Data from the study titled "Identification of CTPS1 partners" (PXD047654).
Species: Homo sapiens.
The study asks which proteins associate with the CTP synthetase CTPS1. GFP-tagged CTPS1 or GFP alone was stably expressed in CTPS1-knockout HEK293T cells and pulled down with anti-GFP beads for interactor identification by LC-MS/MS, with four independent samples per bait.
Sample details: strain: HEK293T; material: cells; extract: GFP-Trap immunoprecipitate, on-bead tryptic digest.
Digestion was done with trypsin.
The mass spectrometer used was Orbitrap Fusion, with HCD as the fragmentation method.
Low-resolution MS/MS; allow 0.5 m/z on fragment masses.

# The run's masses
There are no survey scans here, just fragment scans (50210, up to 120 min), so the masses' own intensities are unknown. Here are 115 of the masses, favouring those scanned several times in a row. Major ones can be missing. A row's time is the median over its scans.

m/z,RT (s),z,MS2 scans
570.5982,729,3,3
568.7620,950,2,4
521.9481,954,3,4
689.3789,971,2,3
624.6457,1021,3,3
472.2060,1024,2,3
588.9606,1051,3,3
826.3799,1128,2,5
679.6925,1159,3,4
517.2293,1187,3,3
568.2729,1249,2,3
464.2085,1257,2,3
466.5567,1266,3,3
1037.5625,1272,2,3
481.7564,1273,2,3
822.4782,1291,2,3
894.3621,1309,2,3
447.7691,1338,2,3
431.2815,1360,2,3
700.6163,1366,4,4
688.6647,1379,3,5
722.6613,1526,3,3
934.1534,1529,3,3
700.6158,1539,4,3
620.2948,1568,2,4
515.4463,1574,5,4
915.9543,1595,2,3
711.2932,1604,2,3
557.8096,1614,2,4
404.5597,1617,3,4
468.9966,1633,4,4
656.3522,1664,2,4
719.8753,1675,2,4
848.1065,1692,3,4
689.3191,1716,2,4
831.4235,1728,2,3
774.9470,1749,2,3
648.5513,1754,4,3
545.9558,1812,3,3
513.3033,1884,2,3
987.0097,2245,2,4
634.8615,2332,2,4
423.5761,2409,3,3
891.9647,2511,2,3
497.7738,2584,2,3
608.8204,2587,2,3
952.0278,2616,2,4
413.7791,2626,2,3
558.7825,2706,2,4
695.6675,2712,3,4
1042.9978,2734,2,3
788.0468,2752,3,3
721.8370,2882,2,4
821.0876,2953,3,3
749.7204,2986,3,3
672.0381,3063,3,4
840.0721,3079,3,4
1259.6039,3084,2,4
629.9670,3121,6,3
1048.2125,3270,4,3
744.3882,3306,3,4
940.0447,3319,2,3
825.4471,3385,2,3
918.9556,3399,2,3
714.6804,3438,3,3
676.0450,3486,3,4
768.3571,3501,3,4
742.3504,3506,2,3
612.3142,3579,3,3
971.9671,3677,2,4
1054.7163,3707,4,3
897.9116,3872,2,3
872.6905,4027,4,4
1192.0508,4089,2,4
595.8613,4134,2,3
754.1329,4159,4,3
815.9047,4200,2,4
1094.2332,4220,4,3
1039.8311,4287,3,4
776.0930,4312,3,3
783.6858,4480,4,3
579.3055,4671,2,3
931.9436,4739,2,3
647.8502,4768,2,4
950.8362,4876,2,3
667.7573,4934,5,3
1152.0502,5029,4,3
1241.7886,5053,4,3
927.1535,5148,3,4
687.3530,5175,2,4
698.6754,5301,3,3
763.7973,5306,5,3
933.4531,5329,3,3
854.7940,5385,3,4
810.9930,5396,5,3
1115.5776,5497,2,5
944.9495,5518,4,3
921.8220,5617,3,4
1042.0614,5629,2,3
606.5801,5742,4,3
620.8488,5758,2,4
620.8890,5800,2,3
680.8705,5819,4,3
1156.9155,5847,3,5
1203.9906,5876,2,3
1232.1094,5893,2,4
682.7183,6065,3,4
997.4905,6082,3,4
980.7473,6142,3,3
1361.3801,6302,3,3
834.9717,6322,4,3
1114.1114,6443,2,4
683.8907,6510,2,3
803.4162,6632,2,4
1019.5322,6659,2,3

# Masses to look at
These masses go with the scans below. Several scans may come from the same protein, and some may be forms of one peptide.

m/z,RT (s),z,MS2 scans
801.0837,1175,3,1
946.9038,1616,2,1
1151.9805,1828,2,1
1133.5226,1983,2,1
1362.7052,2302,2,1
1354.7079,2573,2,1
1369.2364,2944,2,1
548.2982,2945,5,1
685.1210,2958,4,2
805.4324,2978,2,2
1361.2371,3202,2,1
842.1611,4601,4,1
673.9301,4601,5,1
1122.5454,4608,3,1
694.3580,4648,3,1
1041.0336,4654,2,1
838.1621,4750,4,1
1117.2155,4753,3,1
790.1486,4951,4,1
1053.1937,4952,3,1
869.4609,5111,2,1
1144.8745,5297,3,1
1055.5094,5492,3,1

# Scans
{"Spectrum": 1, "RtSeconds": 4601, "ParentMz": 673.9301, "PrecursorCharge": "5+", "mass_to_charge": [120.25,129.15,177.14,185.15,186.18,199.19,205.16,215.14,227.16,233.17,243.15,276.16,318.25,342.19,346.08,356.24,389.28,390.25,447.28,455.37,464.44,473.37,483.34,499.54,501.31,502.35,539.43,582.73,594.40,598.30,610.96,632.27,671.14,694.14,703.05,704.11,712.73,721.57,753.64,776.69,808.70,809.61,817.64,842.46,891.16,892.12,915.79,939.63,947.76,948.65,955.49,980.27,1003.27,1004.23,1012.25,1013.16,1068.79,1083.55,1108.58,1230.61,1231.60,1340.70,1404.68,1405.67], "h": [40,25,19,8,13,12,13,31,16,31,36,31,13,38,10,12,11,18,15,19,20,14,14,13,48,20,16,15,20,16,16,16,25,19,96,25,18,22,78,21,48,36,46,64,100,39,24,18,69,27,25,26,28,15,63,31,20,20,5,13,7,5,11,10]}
Interpretation: GKSEVPEDLAGFIELFQTPSHTKESM[+15.9949]TNEK - 99%
Protein: Proliferation marker protein Ki-67 (MKI67, P46013)
Peaks accounted for: 891.16 y15^2, 703.05 y12^2, 753.64 y13^2, 947.76 y16^2, 842.46 b8, 1012.25 y17^2, 501.31 b5, 817.64 y14^2, 120.25 immonium F, 276.16 y2, 129.15 y1-H2O, 955.49 b9, 594.40 y15^3, 502.35 b5+i, 1083.55 y9 or b11, 1068.79 y18^2, 712.73 y18^3, 390.25 y3, 610.96 y10^2, 632.27 y16^3, 598.30 b6, 473.37 a5 or y4-H2O, 483.34 b5-H2O, 186.18 b2, 1230.61 b12, 1404.68 y12, 1405.67 y12+i, 1231.60 b12+i

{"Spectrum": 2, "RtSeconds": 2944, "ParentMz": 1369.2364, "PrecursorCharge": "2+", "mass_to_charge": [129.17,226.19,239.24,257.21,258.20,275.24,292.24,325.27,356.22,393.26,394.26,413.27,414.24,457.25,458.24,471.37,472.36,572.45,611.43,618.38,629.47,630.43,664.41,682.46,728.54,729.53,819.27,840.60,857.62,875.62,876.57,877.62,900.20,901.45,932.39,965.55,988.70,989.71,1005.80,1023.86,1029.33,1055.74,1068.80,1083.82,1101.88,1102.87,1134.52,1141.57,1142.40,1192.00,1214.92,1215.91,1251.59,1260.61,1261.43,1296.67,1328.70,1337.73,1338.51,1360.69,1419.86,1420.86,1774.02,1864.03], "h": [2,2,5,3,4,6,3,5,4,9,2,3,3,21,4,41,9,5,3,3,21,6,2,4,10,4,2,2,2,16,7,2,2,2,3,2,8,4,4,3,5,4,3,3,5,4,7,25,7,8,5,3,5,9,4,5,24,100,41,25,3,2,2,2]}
Interpretation: AM[+15.9949]HTPKPSVGEEKDIIIFVGTPVQK - 99%
Protein: Proliferation marker protein Ki-67 (MKI67, P46013)
Peaks accounted for: 471.37 y4, 1141.57 y21^2, 457.25 b4, 629.47 y6, 875.62 y8, 728.54 y7, 1260.61 y23^2, 472.36 y4+i, 1192.00 y22^2, 988.70 y9, 876.57 y8+i, 630.43 y6+i, 275.24 y2, 1214.92 y11, 572.45 y5, 1101.88 y10, 356.22 b3, 258.20 y2-NH3, 682.46 b6, 989.71 y9+i, 458.24 b4+i, 611.43 y6-H2O, 1215.91 y11+i, 257.21 y2-H2O, 965.55 b9, 664.41 b6-H2O, 857.62 y8-H2O, 129.17 y1-H2O

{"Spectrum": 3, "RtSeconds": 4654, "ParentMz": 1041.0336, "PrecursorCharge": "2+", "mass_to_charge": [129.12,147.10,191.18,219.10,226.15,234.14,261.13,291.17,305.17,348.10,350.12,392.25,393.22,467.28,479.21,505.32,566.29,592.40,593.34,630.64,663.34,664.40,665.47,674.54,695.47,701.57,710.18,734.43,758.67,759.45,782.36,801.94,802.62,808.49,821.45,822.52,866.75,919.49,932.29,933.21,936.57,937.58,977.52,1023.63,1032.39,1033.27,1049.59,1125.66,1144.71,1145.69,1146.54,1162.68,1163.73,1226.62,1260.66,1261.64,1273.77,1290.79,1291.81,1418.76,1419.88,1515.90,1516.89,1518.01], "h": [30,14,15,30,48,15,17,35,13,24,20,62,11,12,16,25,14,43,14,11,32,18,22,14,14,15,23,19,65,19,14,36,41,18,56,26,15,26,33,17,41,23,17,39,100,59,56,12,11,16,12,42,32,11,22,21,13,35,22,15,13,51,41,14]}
Interpretation: AFMESPKQILDSAASLTGSK - 99%
Protein: Proliferation marker protein Ki-67 (MKI67, P46013)
Peaks accounted for: 1032.39 precursor-H2O^2, 758.67 y15^2, 392.25 y4, 821.45 y9, 1049.59 y11, 1515.90 y15, 592.40 y6, 1162.68 y12, 1516.89 y15+i, 936.57 y10, 801.94 y16^2, 1290.79 y13, 291.17 y3, 932.29 y18^2, 663.34 b6 or y7, 1163.73 y12+i, 129.12 y1-H2O, 219.10 b2, 822.52 y9+i, 919.49 b8, 505.32 y5, 710.18 y14^2 or b13^2, 937.58 y10+i, 1291.81 y13+i, 1260.66 b11, 1261.64 b11+i, 350.12 b3, 734.43 y8, 1145.69 b10, 479.21 b4, 866.75 y17^2, 191.18 a2, 234.14 y2, 1418.76 b13 or y14, 566.29 b5, 674.54 b12^2, 147.10 y1, 593.34 y6+i, 1273.77 y13-NH3, 1146.54 b10+i, 1144.71 y12-H2O, 393.22 y4+i

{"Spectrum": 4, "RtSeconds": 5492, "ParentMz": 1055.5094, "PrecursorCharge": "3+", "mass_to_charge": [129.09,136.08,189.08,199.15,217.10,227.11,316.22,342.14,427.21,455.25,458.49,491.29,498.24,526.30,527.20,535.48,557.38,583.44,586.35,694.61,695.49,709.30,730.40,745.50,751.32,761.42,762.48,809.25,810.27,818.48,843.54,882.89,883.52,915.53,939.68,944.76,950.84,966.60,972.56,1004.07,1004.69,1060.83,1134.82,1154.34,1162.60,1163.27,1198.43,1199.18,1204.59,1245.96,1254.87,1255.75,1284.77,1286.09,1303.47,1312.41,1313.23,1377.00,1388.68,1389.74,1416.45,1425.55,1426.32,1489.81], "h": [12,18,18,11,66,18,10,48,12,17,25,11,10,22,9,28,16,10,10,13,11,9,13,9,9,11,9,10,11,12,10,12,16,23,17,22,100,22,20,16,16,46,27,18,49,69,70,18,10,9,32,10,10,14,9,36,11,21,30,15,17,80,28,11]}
Interpretation: SEVPEDLAGFIELFQTPSHTKESMTNEK - 99%
Protein: Proliferation marker protein Ki-67 (MKI67, P46013)
Peaks accounted for: 950.84 y25^3, 1425.55 y25^2, 1198.43 y21^2, 217.10 b2, 1162.60 y20^2, 1060.83 y18^2, 1312.41 y23^2, 1254.87 y22^2, 1388.68 y12, 966.60 y8, 1377.00 y24^2, 189.08 a2, 939.68 y16^2, 1004.07 y17^2, 1389.74 y12+i, 129.09 y1-H2O, 882.89 y15^2, 1489.81 y13, 491.29 y4, 199.15 b2-H2O, 316.22 b3, 809.25 y14^2, 1204.59 y10, 745.50 y13^2, 709.30 y6

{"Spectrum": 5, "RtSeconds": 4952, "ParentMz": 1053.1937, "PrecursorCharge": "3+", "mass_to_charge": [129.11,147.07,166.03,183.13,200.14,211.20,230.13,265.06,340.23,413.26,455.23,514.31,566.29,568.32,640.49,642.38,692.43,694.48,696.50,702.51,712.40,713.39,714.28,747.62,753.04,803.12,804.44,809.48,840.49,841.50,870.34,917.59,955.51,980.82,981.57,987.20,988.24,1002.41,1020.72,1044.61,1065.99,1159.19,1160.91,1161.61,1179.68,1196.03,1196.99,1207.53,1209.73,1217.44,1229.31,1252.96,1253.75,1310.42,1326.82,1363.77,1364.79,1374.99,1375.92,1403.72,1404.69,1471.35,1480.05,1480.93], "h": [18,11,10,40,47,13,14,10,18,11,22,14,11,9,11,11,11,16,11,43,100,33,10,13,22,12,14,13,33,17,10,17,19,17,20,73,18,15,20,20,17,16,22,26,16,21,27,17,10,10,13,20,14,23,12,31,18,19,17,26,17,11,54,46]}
Interpretation: AQPLEDLAGLKELFQTPVC[+47.9847]TDKPTTHEK - 85%
Protein: Proliferation marker protein Ki-67 (MKI67, P46013)
Peaks accounted for: 712.40 y6, 987.20 y26^3, 1480.05 y26^2, 200.14 b2, 702.51 y12^2, 183.13 b2-NH3, 840.49 y7, 713.39 y6+i, 1403.72 y12, 1310.42 y23^2, 753.04 y13^2, 1160.91 y20^2, 1196.03 y21^2, 1252.96 y22^2, 1374.99 y24^2, 955.51 y8, 129.11 y1-H2O, 917.59 b17-H2O^2, 841.50 y7+i, 1207.53 y10, 1404.69 y12+i, 694.48 y6-H2O, 514.31 y4, 147.07 y1, 413.26 y3

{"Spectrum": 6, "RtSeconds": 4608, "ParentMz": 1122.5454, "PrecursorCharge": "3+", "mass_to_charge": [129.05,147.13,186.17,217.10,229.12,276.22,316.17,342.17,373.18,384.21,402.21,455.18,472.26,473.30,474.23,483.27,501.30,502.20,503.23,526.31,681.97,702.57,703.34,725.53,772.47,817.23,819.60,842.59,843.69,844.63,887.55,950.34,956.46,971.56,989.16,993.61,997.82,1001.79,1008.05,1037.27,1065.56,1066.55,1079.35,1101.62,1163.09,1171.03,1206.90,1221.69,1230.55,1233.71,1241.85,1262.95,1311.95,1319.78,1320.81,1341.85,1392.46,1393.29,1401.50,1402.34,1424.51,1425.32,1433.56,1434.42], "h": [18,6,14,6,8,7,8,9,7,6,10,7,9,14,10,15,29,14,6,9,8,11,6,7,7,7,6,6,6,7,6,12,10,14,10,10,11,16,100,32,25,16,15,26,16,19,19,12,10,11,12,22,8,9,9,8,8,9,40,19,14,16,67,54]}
Same neutral mass as scan 1, at another charge and at about the same time. Recurring here: that scan's b2, b5, b12 and y2.
Interpretation: GKSEVPEDLAGFIELFQTPSHTKESM[+15.9949]TNEK - 90%
Protein: Proliferation marker protein Ki-67 (MKI67, P46013)
Peaks accounted for: 1433.56 y25^2, 501.30 b5, 1065.56 b11-H2O or y9-H2O, 1262.95 y22^2, 1171.03 y20^2, 129.05 y1-H2O, 483.27 b5-H2O, 473.30 y4-H2O or a5, 186.17 b2, 402.21 b4, 1230.55 b12, 989.16 y26^3, 725.53 y6, 276.22 y2, 373.18 y3-NH3, 384.21 b4-H2O, 147.13 y1

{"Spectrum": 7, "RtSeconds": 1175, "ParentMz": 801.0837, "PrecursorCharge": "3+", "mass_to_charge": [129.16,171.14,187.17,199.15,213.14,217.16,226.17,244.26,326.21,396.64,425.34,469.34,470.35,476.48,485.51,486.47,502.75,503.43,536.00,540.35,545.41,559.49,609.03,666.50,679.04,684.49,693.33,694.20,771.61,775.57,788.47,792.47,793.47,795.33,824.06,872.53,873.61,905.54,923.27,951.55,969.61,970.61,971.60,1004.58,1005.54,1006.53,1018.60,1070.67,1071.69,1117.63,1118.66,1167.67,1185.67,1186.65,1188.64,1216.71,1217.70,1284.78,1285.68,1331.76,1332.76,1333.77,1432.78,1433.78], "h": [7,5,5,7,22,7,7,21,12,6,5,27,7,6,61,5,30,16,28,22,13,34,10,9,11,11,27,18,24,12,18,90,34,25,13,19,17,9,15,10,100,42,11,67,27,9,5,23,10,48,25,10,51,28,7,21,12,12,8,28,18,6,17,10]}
Interpretation: VSYRASQPDLVDTPTSSKPQPK - 99%
Protein: Proliferation marker protein Ki-67 (MKI67, P46013)
Peaks accounted for: 969.61 y9, 792.47 b7, 1004.58 b9, 485.51 y9^2, 1185.67 y11, 1117.63 b10, 970.61 y9+i, 559.49 b10^2, 793.47 b7+i, 502.75 b9^2, 536.00 y10^2, 1331.76 b12, 1186.65 y11+i, 469.34 y4, 1005.54 b9+i, 795.33 precursor-H2O^3, 1118.66 b10+i, 771.61 y7, 1070.67 y10, 1216.71 b11, 244.26 y2, 872.53 y8, 1332.76 b12+i, 1432.78 b13, 1217.70 b11+i, 1284.78 y12, 684.49 y6, 609.03 b11^2, 951.55 y9-H2O, 1433.78 b13+i, 1167.67 y11-H2O, 1071.69 y10+i, 666.50 b12^2 or y6-H2O, 1285.68 y12+i, 470.35 y4+i, 129.16 y1-H2O, 187.17 b2

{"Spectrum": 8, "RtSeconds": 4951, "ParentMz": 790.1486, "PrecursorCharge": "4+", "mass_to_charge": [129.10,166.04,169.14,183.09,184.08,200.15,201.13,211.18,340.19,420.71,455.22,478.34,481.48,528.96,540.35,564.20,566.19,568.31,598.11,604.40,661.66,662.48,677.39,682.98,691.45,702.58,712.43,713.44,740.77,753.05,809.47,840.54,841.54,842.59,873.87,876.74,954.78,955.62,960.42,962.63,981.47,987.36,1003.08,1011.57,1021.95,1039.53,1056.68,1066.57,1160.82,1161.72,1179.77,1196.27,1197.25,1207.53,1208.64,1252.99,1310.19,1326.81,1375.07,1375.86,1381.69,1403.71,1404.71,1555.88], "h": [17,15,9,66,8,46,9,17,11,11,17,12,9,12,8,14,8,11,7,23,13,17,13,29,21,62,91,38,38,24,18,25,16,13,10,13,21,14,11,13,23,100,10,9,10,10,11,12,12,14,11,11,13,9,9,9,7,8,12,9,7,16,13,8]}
The same neutral mass as scan 5, in a different charge state and at about the same time. Recurring here: that scan's y12, y12^2, y13^2, y20^2, y21^2, y22^2, y23^2 and y24^2.
Interpretation: AQPLEDLAGLKELFQTPVC[+47.9847]TDKPTTHEK - 90%
Protein: Proliferation marker protein Ki-67 (MKI67, P46013)
Peaks accounted for: 712.43 y6, 183.09 b2-NH3, 702.58 y12^2, 200.15 b2, 713.44 y6+i, 840.54 y7, 753.05 y13^2, 604.40 y10^2, 954.78 y25^3, 129.10 y1-H2O, 841.54 y7+i, 1403.71 y12, 1404.71 y12+i, 1160.82 y20^2, 528.96 y9^2, 1066.57 y18-H2O^2, 478.34 y8^2, 1375.07 y24^2, 1196.27 y21^2, 420.71 y7^2, 1056.68 y9, 873.87 y23^3, 1039.53 y9-NH3, 1207.53 y10, 1011.57 y17^2, 1252.99 y22^2, 1208.64 y10+i, 1310.19 y23^2

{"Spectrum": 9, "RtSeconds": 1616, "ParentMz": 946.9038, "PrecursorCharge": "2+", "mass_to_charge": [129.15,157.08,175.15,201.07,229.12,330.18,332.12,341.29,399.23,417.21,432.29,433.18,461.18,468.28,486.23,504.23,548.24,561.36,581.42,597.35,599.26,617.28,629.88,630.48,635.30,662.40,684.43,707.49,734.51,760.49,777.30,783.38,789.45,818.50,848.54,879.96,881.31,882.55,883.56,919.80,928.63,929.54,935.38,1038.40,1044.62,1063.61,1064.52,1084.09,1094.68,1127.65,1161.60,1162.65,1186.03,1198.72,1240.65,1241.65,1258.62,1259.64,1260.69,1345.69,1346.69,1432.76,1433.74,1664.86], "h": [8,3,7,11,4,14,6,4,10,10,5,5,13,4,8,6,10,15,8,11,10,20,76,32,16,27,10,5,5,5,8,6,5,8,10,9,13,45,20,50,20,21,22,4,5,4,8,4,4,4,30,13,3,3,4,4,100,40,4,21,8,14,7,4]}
Interpretation: MPCESSPPESADTPTSTR - 99%
Protein: Proliferation marker protein Ki-67 (MKI67, P46013)
Peaks accounted for: 1258.62 y12, 629.88 y12^2, 1259.64 y12+i, 1161.60 y11, 662.40 y6, 935.38 y9, 1345.69 y13, 617.28 b6-H2O, 635.30 b6, 561.36 y5, 1432.76 y14, 1162.65 y11+i, 881.31 y17^2, 461.18 b4, 201.07 a2, 548.24 b5, 848.54 y8, 1346.69 y13+i, 777.30 y7, 581.42 y11^2, 1064.52 y10, 175.15 y1, 1433.74 y14+i, 332.12 b3, 760.49 y7-NH3, 1240.65 y12-H2O, 468.28 y9^2, 1664.86 y16, 229.12 b2, 157.08 y1-H2O

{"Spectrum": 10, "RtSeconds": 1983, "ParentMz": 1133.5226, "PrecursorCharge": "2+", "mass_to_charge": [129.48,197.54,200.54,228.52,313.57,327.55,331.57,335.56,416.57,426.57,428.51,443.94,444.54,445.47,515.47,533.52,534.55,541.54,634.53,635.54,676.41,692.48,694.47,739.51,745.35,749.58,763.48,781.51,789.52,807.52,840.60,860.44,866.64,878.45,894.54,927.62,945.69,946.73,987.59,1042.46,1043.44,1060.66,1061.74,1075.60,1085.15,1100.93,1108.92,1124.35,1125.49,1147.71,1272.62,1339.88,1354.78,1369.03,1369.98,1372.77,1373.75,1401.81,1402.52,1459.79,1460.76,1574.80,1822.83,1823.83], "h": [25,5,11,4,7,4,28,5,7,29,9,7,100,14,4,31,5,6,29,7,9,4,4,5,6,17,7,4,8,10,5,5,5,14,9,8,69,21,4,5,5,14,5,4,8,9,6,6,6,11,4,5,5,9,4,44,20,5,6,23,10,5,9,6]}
Interpretation: TTKIPC[+47.9847]DSPQSDPVDTPTSTK - 90%
Protein: Proliferation marker protein Ki-67 (MKI67, P46013)
Peaks accounted for: 444.54 b4, 945.69 y9, 1372.77 y13, 533.52 y5, 634.53 y6, 426.57 b4-H2O, 1459.79 y14, 946.73 y9+i, 1373.75 y13+i, 749.58 y7, 445.47 b4+i, 1060.66 y10, 1147.71 y11, 1460.76 y14+i, 807.52 b7, 1822.83 y17, 894.54 b8, 927.62 y9-H2O, 789.52 b7-H2O, 416.57 a4, 635.54 y6+i, 541.54 b5, 1823.83 y17+i, 1061.74 y10+i, 1401.81 b13-NH3, 1574.80 y15, 534.55 y5+i, 1354.78 y13-H2O, 866.64 a8, 515.47 y5-H2O, 692.48 b6

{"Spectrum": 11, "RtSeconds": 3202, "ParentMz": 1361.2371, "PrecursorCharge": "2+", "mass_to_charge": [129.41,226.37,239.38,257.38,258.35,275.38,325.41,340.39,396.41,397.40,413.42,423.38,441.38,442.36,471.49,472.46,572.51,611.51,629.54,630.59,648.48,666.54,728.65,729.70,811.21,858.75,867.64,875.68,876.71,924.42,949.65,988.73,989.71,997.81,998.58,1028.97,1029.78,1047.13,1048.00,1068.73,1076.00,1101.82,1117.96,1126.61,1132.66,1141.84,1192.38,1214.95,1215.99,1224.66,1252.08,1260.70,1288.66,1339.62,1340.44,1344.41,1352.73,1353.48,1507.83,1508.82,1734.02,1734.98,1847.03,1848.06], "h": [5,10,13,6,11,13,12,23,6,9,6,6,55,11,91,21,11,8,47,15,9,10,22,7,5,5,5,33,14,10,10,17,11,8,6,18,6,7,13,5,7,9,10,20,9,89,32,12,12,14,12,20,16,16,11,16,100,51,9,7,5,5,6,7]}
Against scan 2, this peptide measures about 16.00 Da lighter. Shared peaks include that scan's y4, y5, y6, y7, y8, y9, y10 and y11. Moved by the same mass: that scan's b3 to 340.39, b4 to 441.38, b6 to 666.54, b9 to 949.65.
Interpretation: AMHTPKPSVGEEKDIIIFVGTPVQK - 99%
Protein: Proliferation marker protein Ki-67 (MKI67, P46013)
Peaks accounted for: 1352.73 precursor-H2O^2, 471.49 y4, 441.38 b4, 629.54 y6, 875.68 y8, 340.39 b3, 728.65 y7, 472.46 y4+i, 1028.97 y19^2, 988.73 y9, 630.59 y6+i, 876.71 y8+i, 275.38 y2, 1214.95 y11, 572.51 y5, 442.36 b4+i, 258.35 y2-NH3, 666.54 b6, 924.42 b17^2, 949.65 b9, 648.48 b6-H2O, 1507.83 b14, 1101.82 y10, 997.81 b18^2, 611.51 y6-H2O, 1848.06 b17+i, 1047.13 b19^2, 1508.82 b14+i, 257.38 y2-H2O, 413.42 a4, 1847.03 b17, 423.38 b4-H2O, 867.64 b16^2, 1734.02 b16, 811.21 b15^2, 1734.98 b16+i, 129.41 y1-H2O

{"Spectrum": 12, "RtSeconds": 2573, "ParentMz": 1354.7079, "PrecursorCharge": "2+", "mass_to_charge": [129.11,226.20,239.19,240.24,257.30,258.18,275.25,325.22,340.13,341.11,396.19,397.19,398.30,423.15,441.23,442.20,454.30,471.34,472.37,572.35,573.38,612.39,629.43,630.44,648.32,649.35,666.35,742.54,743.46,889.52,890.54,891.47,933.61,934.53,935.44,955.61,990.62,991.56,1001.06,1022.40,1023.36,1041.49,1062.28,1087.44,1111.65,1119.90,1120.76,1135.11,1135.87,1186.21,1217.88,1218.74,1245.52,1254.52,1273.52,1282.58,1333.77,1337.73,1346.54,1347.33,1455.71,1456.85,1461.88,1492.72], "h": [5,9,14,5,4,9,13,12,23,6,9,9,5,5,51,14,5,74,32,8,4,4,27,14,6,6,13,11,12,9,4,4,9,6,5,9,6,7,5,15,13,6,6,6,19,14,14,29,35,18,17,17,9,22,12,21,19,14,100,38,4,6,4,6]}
Interpretation: AMHTPKPAVGEEKDINTFLGTPVQK - 99%
Protein: Proliferation marker protein Ki-67 (MKI67, P46013)
Peaks accounted for: 471.34 y4, 441.23 b4, 472.37 y4+i, 629.43 y6, 340.13 b3, 1217.88 y11 or b23^2, 1022.40 y19^2, 1119.90 b21^2, 442.20 b4+i, 630.44 y6+i, 666.35 b6, 275.25 y2, 742.54 y7, 258.18 y2-NH3, 933.61 b9, 889.52 y8, 572.35 y5, 934.53 b9+i, 649.35 b6-NH3, 648.32 b6-H2O, 129.11 y1-H2O, 423.15 b4-H2O, 454.30 y4-NH3, 890.54 y8+i, 612.39 y6-NH3, 257.30 y2-H2O

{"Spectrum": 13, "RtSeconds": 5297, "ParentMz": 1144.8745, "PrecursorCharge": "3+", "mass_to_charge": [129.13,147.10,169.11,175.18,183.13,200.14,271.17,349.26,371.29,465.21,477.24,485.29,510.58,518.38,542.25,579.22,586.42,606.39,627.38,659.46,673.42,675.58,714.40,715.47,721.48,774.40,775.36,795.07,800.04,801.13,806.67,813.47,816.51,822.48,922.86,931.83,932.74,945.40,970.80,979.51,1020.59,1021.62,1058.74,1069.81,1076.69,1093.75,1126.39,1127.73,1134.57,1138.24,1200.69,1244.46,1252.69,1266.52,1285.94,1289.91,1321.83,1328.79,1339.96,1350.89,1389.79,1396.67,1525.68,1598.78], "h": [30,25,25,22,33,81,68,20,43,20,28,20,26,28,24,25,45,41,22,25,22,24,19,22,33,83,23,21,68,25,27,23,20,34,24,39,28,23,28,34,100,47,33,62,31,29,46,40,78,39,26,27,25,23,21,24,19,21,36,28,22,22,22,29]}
Interpretation: AQALEELTGFRELFQTPC[+47.9847]TDNPTTDEKTTK - 85%
Protein: Proliferation marker protein Ki-67 (MKI67, P46013)
Peaks accounted for: 1020.59 y9, 200.14 b2, 1134.57 y10, 271.17 b3, 800.04 y14^2, 1021.62 y9+i, 606.39 y5, 1339.96 y23^2, 822.48 y7, 183.13 b2-NH3, 721.48 y6, 129.13 y1-H2O, 1598.78 y14, 477.24 y4, 147.10 y1, 1525.68 y26^2, 673.42 b12^2, 175.18 y3^2, 1328.79 b12-NH3, 485.29 a5, 349.26 y3

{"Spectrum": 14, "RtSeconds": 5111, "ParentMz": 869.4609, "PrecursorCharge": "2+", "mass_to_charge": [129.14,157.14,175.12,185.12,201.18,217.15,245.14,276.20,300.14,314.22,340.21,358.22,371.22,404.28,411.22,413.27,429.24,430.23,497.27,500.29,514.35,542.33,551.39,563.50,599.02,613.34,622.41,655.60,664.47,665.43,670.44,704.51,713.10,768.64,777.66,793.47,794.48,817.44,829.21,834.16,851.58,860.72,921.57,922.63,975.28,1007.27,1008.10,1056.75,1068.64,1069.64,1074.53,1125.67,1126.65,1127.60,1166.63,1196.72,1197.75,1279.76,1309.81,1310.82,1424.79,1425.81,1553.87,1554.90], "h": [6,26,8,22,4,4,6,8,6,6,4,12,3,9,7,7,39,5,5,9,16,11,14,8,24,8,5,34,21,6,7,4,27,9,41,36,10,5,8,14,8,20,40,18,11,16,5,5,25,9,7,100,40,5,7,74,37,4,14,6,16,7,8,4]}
Interpretation: ALEDLAGFKELFQTR - 99%
Protein: Proliferation marker protein Ki-67 (MKI67, P46013)
Peaks accounted for: 1125.67 y9, 1196.72 y10, 777.66 y13^2, 921.57 y7, 1126.65 y9+i, 429.24 b4, 1197.75 y10+i, 793.47 y6, 655.60 y11^2, 713.10 y12^2, 157.14 a2 or y1-H2O, 1068.64 y8, 599.02 y10^2, 185.12 b2, 664.47 y5, 860.72 precursor-H2O^2, 922.63 y7+i, 514.35 a5, 1424.79 y12, 551.39 y4, 834.16 y14^2, 1309.81 y11, 542.33 b5, 794.48 y6+i, 768.64 y13-H2O^2, 1069.64 y8+i, 404.28 y3, 175.12 y1, 276.20 y2, 1553.87 y13, 613.34 b6, 563.50 y9^2, 1425.81 y12+i, 1074.53 b10, 670.44 b7, 411.22 b4-H2O, 1310.82 y11+i, 314.22 b3, 665.43 y5+i, 430.23 b4+i, 817.44 b8, 1554.90 y13+i

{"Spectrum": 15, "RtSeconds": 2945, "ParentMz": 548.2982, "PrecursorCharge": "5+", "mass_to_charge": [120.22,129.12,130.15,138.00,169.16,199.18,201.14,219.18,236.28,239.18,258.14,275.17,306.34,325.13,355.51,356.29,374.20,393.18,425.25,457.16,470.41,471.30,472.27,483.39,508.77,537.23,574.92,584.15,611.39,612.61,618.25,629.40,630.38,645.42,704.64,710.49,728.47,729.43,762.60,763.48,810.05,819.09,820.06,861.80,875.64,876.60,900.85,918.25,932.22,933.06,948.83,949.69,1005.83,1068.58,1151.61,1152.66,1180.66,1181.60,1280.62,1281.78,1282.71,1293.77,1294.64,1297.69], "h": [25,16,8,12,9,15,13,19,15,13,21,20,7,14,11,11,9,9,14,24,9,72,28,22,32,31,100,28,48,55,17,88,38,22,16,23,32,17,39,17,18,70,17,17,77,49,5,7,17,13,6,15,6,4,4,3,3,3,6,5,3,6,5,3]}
Same neutral mass as scan 2, at another charge and at about the same time. The peaks in common include that scan's b4, y2, y4, y6 and y7.
Interpretation: AM[+15.9949]HTPKPSVGEEKDIIIFVGTPVQK - 99%
Protein: Proliferation marker protein Ki-67 (MKI67, P46013)
Peaks accounted for: 629.40 y6, 875.64 b16^2 or y8, 471.30 y4, 819.09 b15^2, 611.39 y6-H2O, 762.60 b14^2, 630.38 y6+i, 728.47 y7, 508.77 b14^3, 472.27 y4+i, 584.15 b16^3, 120.22 immonium F, 457.16 b4, 710.49 y7-H2O, 483.39 b9^2, 258.14 y2-NH3, 275.17 y2, 219.18 b2, 810.05 b15-H2O^2, 932.22 b17^2, 129.12 y1-H2O, 236.28 y4^2, 201.14 b2-H2O, 374.20 y3, 470.41 b13^3, 1280.62 b12, 1005.83 b18^2, 1281.78 b12+i, 1151.61 b11, 1152.66 b11+i

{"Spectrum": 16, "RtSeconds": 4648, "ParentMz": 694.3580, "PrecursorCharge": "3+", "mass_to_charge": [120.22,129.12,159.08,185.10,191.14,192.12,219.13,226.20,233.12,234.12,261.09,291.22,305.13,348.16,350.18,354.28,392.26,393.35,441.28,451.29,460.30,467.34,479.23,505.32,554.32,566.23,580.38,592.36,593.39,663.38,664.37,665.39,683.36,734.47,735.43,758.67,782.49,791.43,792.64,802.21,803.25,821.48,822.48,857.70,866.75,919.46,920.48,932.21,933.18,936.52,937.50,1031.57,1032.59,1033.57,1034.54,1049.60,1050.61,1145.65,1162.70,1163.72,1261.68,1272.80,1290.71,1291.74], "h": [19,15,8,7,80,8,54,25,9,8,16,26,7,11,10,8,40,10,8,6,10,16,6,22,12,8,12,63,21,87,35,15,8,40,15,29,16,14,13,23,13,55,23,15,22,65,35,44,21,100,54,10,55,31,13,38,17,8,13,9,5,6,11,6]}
Same neutral mass as scan 3, in a different charge state and at about the same time. The peaks in common include that scan's y10, y11, y12, y13, y15^2, y16^2, y17^2 and y18^2.
Interpretation: AFMESPKQILDSAASLTGSK - 99%
Protein: Proliferation marker protein Ki-67 (MKI67, P46013)
Peaks accounted for: 936.52 y10, 663.38 y7, 191.14 a2, 919.46 b8, 592.36 y6, 1032.59 b9, 821.48 y9, 937.50 y10+i, 219.13 b2, 932.21 y18^2, 392.26 y4, 734.47 y8, 1049.60 y11, 920.48 b8+i, 664.37 y7+i, 1033.57 b9+i, 758.67 y15^2, 291.22 y3, 822.48 y9+i, 802.21 y16^2, 505.32 y5, 866.75 y17^2, 593.39 y6+i, 120.22 immonium F, 1050.61 y11+i, 735.43 y8+i, 129.12 y1-H2O, 857.70 y17-H2O^2, 791.43 b7, 1162.70 y12, 1290.71 y13, 393.35 y4+i, 1031.57 y11-H2O, 350.18 b3, 1163.72 y12+i, 1145.65 b10, 566.23 b5, 479.23 b4, 1291.74 y13+i, 1272.80 y13-H2O

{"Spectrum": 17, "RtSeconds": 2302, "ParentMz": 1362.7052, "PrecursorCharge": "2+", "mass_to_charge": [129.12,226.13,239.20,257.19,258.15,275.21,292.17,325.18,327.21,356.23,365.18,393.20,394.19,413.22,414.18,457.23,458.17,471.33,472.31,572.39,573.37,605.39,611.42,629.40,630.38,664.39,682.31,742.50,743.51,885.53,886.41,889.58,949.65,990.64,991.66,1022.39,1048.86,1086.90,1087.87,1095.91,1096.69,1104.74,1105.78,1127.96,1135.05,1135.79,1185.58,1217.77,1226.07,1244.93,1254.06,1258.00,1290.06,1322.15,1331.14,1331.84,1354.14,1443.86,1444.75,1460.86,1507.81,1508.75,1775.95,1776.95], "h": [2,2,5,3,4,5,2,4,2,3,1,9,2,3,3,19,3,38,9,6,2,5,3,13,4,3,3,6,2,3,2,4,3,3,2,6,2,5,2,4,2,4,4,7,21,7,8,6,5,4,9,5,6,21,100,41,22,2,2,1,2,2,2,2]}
Compared with scan 12, the neutral mass is about 15.99 Da heavier. The peaks in common include scan 12's y2, y4, y5, y6, y7 and y8. Moved by the same mass: scan 12's b4 to 457.23, b6 to 682.31, b9 to 949.65.
Interpretation: AM[+15.9949]HTPKPAVGEEKDINTFLGTPVQK - 99%
Protein: Proliferation marker protein Ki-67 (MKI67, P46013)
Peaks accounted for: 471.33 y4, 1135.05 y21^2, 457.23 b4, 629.40 y6, 1254.06 y23^2, 472.31 y4+i, 1135.79 b11, 1217.77 y11, 742.50 y7, 572.39 y5, 275.21 y2, 630.38 y6+i, 258.15 y2-NH3, 1104.74 y10, 889.58 y8, 949.65 b9, 458.17 b4+i, 682.31 b6, 664.39 b6-H2O, 257.19 y2-H2O, 611.42 y6-H2O, 990.64 y9, 743.51 y7+i, 1443.86 y13-NH3, 1507.81 b14, 1776.95 y16+i, 573.37 y5+i, 1775.95 y16, 129.12 y1-H2O, 1508.75 b14+i, 1444.75 y13-NH3+i, 1460.86 y13

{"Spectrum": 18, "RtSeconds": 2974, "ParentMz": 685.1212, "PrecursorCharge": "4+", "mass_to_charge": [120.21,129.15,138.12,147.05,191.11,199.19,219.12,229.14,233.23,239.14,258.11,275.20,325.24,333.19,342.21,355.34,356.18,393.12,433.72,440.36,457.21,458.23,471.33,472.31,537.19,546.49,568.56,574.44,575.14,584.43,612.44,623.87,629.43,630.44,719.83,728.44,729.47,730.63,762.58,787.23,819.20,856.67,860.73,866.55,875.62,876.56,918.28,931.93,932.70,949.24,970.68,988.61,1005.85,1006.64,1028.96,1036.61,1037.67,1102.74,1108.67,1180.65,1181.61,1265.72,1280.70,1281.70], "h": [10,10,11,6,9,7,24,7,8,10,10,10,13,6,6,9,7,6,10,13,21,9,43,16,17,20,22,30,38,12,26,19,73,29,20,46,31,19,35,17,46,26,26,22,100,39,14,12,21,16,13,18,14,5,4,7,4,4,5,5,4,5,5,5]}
The same neutral mass as scan 15, in a different charge state and at about the same time. Shared peaks include that scan's b14^2, b15^2, b17^2, b18^2, y2, y4, y6 and y7.
Interpretation: AM[+15.9949]HTPKPSVGEEKDIIIFVGTPVQK - 99%
Protein: Proliferation marker protein Ki-67 (MKI67, P46013)
Peaks accounted for: 875.62 y8 or b16^2, 629.43 y6, 819.20 b15^2, 728.44 y7, 471.33 y4, 762.58 b14^2, 630.44 y6+i, 612.44 y6-NH3, 219.12 b2, 866.55 b16-H2O^2 or b8, 457.21 b4, 546.49 b15^3, 988.61 y9, 472.31 y4+i, 1005.85 b18^2, 970.68 y9-H2O, 931.93 b17^2, 138.12 y2^2, 433.72 b8^2, 129.15 y1-H2O, 275.20 y2, 258.11 y2-NH3, 120.21 immonium F, 191.11 a2, 458.23 b4+i, 229.14 b4^2, 147.05 y1, 1280.70 b12

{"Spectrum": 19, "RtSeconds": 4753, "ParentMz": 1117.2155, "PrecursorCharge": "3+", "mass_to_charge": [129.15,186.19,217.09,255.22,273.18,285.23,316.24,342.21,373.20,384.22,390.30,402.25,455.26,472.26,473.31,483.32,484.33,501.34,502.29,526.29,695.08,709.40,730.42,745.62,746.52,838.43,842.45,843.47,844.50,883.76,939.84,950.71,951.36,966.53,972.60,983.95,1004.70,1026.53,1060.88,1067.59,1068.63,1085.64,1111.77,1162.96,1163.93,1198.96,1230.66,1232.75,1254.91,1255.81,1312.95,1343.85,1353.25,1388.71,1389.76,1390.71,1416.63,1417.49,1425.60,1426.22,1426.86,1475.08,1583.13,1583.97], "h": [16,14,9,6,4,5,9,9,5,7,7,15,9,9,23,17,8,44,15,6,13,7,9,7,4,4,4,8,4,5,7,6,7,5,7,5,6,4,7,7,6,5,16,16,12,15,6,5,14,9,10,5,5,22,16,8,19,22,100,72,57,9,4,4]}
Against scan 1, the neutral mass is about 15.99 Da lighter. Recurring here: that scan's b2, b5, b8, b12 and y3. Shifted by that mass, divided by the ion's charge: scan 1's y12 to 1388.71, y12^2 to 695.08, y13^2 to 745.62, y16^2 to 939.84, y18^2 to 1060.88.
Interpretation: GKSEVPEDLAGFIELFQTPSHTKESMTNEK - 99%
Protein: Proliferation marker protein Ki-67 (MKI67, P46013)
Peaks accounted for: 1425.60 y25^2, 501.34 b5, 473.31 y4-H2O or a5, 1388.71 y12, 1416.63 y25-H2O^2 or y25-NH3^2, 483.32 b5-H2O, 129.15 y1-H2O, 1162.96 y20^2, 1389.76 y12+i, 502.29 b5+i, 402.25 b4, 186.19 b2, 1254.91 y22^2, 695.08 y12^2, 1475.08 y26^2, 745.62 y13^2, 1067.59 y9, 972.60 b18-H2O^2, 939.84 y16^2, 1060.88 y18^2, 390.30 y3, 384.22 b4-H2O, 1230.66 b12, 1068.63 y9+i, 255.22 b3-H2O, 950.71 y25^3, 966.53 y8, 1343.85 b13, 373.20 y3-NH3, 838.43 y7, 1583.13 y28^2, 1026.53 b10, 273.18 b3, 842.45 b8

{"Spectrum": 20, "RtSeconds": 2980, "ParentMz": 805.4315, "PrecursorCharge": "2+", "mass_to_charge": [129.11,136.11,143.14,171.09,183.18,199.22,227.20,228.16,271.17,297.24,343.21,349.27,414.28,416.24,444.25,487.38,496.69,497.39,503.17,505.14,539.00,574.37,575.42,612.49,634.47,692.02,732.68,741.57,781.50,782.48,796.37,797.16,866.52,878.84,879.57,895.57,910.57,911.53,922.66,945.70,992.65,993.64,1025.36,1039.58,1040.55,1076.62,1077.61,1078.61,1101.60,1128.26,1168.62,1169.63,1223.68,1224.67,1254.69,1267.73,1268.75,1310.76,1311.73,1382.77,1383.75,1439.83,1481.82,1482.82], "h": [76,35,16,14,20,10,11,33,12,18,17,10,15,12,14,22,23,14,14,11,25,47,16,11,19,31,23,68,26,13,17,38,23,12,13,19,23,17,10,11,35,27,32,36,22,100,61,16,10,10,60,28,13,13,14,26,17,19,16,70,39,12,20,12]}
Interpretation: KVDVEEEFFALRK - 99%
Protein: Proliferation marker protein Ki-67 (MKI67, P46013)
Peaks accounted for: 129.11 y1-H2O, 1382.77 y11, 741.57 y12^2, 1168.62 y9, 1383.75 y11+i, 1039.58 y8, 228.16 b2, 692.02 y11^2, 1169.63 y9+i, 1267.73 y10, 781.50 y6, 910.57 y7, 487.38 y4, 1040.55 y8+i, 1481.82 y12, 634.47 y5, 911.53 y7+i, 796.37 precursor-H2O^2, 1268.75 y10+i, 343.21 b3, 414.28 a4, 782.48 y6+i, 1482.82 y12+i, 416.24 y3

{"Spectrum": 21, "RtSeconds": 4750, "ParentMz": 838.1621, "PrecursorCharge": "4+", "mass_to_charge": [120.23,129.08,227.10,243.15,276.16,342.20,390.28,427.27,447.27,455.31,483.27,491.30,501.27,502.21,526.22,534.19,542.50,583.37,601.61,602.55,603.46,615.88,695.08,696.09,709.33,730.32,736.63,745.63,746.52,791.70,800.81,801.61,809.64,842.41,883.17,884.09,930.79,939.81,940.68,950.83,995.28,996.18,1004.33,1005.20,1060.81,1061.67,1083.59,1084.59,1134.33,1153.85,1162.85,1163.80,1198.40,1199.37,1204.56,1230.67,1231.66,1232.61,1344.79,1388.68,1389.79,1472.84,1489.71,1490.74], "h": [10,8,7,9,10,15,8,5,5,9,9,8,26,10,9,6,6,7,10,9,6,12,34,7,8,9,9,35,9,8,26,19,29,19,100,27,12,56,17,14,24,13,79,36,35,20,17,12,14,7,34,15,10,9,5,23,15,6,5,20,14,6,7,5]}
Same neutral mass as scan 19, in a different charge state and at about the same time. The peaks in common include that scan's y3, y12, y12^2, y13^2, y16^2, y18^2, y20^2 and y25^3.
Interpretation: GKSEVPEDLAGFIELFQTPSHTKESMTNEK - 99%
Protein: Proliferation marker protein Ki-67 (MKI67, P46013)
Peaks accounted for: 883.17 y15^2, 1004.33 y17^2, 939.81 y16^2, 745.63 y13^2, 1060.81 y18^2, 1162.85 y20^2, 695.08 y12^2, 809.64 y14^2, 501.27 b5, 1230.67 b12, 1388.68 y12, 842.41 b8, 1083.59 b11, 1231.66 b12+i, 1134.33 y19^2, 950.83 y25^3, 1389.79 y12+i, 615.88 b12^2, 1084.59 b11+i, 120.23 immonium F, 276.16 y2, 1198.40 y21^2, 502.21 b5+i, 483.27 b5-H2O, 390.28 y3, 491.30 y4, 709.33 y6, 1489.71 y13, 534.19 y9^2, 542.50 b11^2, 1472.84 b14, 1490.74 y13+i, 1204.56 y10

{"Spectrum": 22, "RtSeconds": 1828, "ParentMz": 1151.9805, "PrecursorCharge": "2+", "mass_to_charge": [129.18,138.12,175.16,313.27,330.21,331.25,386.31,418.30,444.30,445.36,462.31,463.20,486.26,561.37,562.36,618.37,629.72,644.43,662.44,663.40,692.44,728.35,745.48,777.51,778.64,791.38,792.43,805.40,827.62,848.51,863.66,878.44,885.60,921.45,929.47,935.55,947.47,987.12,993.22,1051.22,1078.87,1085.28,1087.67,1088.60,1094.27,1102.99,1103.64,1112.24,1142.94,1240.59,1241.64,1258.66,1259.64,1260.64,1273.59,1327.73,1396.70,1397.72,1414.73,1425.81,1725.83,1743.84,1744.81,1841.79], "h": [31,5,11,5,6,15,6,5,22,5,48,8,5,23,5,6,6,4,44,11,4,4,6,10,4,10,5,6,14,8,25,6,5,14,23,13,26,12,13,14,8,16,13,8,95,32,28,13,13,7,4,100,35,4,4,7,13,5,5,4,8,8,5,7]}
Relative to scan 9, the neutral mass is about 410.15 Da heavier. Shared peaks include scan 9's y5, y6, y7, y8, y9, y12 and y12^2.
Interpretation: TTKMPCESS[+79.9663]PPESADTPTSTR - 98%
Protein: Proliferation marker protein Ki-67 (MKI67, P46013)
Peaks accounted for: 1258.66 y12, 462.31 b4, 662.44 y6, 1259.64 y12+i, 1102.99 precursor-H3PO4^2, 947.47 b9-H3PO4, 561.37 y5, 444.30 b4-H2O, 331.25 b3, 1051.22 y19^2, 921.45 y17^2, 935.55 y9, 1142.94 precursor-H2O^2, 987.12 y18^2, 175.16 y1 or a2, 663.40 y6+i, 777.51 y7, 791.38 b7, 463.20 b4+i, 1743.84 y17-H3PO4, 848.51 y8, 1725.83 b16-NH3, 1327.73 y13-H3PO4, 1240.59 y12-H2O, 1841.79 y17, 878.44 b8, 629.72 y12^2, 562.36 y5+i, 313.27 b3-H2O, 1414.73 y14-H3PO4, 792.43 b7+i, 778.64 y7+i, 1425.81 y13, 728.35 b13^2

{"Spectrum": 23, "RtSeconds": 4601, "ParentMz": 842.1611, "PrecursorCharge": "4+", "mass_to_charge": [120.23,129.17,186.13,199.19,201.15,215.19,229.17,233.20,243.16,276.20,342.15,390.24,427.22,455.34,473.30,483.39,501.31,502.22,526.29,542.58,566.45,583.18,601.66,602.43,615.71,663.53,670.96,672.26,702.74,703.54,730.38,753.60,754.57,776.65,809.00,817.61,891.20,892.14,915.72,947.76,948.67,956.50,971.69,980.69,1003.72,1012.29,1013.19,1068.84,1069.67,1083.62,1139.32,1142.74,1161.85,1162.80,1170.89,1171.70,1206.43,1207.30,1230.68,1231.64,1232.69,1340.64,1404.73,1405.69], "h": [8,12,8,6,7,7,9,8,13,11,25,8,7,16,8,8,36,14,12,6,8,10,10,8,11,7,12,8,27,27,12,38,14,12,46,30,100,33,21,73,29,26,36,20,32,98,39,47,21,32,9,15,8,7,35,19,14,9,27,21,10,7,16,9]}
The same neutral mass as scan 6, in a different charge state and at about the same time. The peaks in common include that scan's b2, b5, b12, y2 and y20^2.
Interpretation: GKSEVPEDLAGFIELFQTPSHTKESM[+15.9949]TNEK - 99%
Protein: Proliferation marker protein Ki-67 (MKI67, P46013)
Peaks accounted for: 891.20 y15^2, 1012.29 y17^2, 947.76 y16^2, 1068.84 y18^2, 753.60 y13^2, 501.31 b5, 1170.89 y20^2, 1083.62 y9 or b11, 817.61 y14^2, 1230.68 b12, 1231.64 b12+i, 1404.73 y12, 1206.43 y21^2, 502.22 b5+i, 129.17 y1-H2O, 276.20 y2, 1405.69 y12+i, 120.23 immonium F, 483.39 b5-H2O, 390.24 y3, 672.26 b13^2, 186.13 b2, 1161.85 y20-H2O^2

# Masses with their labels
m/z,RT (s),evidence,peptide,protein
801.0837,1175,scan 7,VSYRASQPDLVDTPTSSKPQPK,MKI67
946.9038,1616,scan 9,MPCESSPPESADTPTSTR,MKI67
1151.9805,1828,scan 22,TTKMPCESS[+79.9663]PPESADTPTSTR,MKI67
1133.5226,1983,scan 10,TTKIPC[+47.9847]DSPQSDPVDTPTSTK,MKI67
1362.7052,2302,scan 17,AM[+15.9949]HTPKPAVGEEKDINTFLGTPVQK,MKI67
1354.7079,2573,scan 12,AMHTPKPAVGEEKDINTFLGTPVQK,MKI67
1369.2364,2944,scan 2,AM[+15.9949]HTPKPSVGEEKDIIIFVGTPVQK,MKI67
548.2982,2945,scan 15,AM[+15.9949]HTPKPSVGEEKDIIIFVGTPVQK,MKI67
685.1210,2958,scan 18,AM[+15.9949]HTPKPSVGEEKDIIIFVGTPVQK,MKI67
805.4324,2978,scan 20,KVDVEEEFFALRK,MKI67
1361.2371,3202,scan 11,AMHTPKPSVGEEKDIIIFVGTPVQK,MKI67
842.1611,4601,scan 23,GKSEVPEDLAGFIELFQTPSHTKESM[+15.9949]TNEK,MKI67
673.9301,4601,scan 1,GKSEVPEDLAGFIELFQTPSHTKESM[+15.9949]TNEK,MKI67
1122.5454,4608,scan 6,GKSEVPEDLAGFIELFQTPSHTKESM[+15.9949]TNEK,MKI67
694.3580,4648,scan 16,AFMESPKQILDSAASLTGSK,MKI67
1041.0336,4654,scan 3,AFMESPKQILDSAASLTGSK,MKI67
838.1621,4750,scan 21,GKSEVPEDLAGFIELFQTPSHTKESMTNEK,MKI67
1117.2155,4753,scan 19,GKSEVPEDLAGFIELFQTPSHTKESMTNEK,MKI67
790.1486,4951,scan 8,AQPLEDLAGLKELFQTPVC[+47.9847]TDKPTTHEK,MKI67
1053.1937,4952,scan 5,AQPLEDLAGLKELFQTPVC[+47.9847]TDKPTTHEK,MKI67
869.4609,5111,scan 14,ALEDLAGFKELFQTR,MKI67
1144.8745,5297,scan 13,AQALEELTGFRELFQTPC[+47.9847]TDNPTTDEKTTK,MKI67
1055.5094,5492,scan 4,SEVPEDLAGFIELFQTPSHTKESMTNEK,MKI67

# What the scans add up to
- Scans 1, 2, 3, 4, 5, 6, 7, 8, 9, 10, 11, 12, 13, 14, 15, 16, 17, 18, 19, 20, 21, 22 and 23: 13 peptides of Proliferation marker protein Ki-67 (MKI67, P46013). These scans cover residues 1246-1266, 1295-1319, 1368-1388, 1461-1488, 1517-1529, 1584-1598, 1675-1694, 1702-1731, 1735-1756, 1781-1805 and 1826-1855 of its 3256 residues.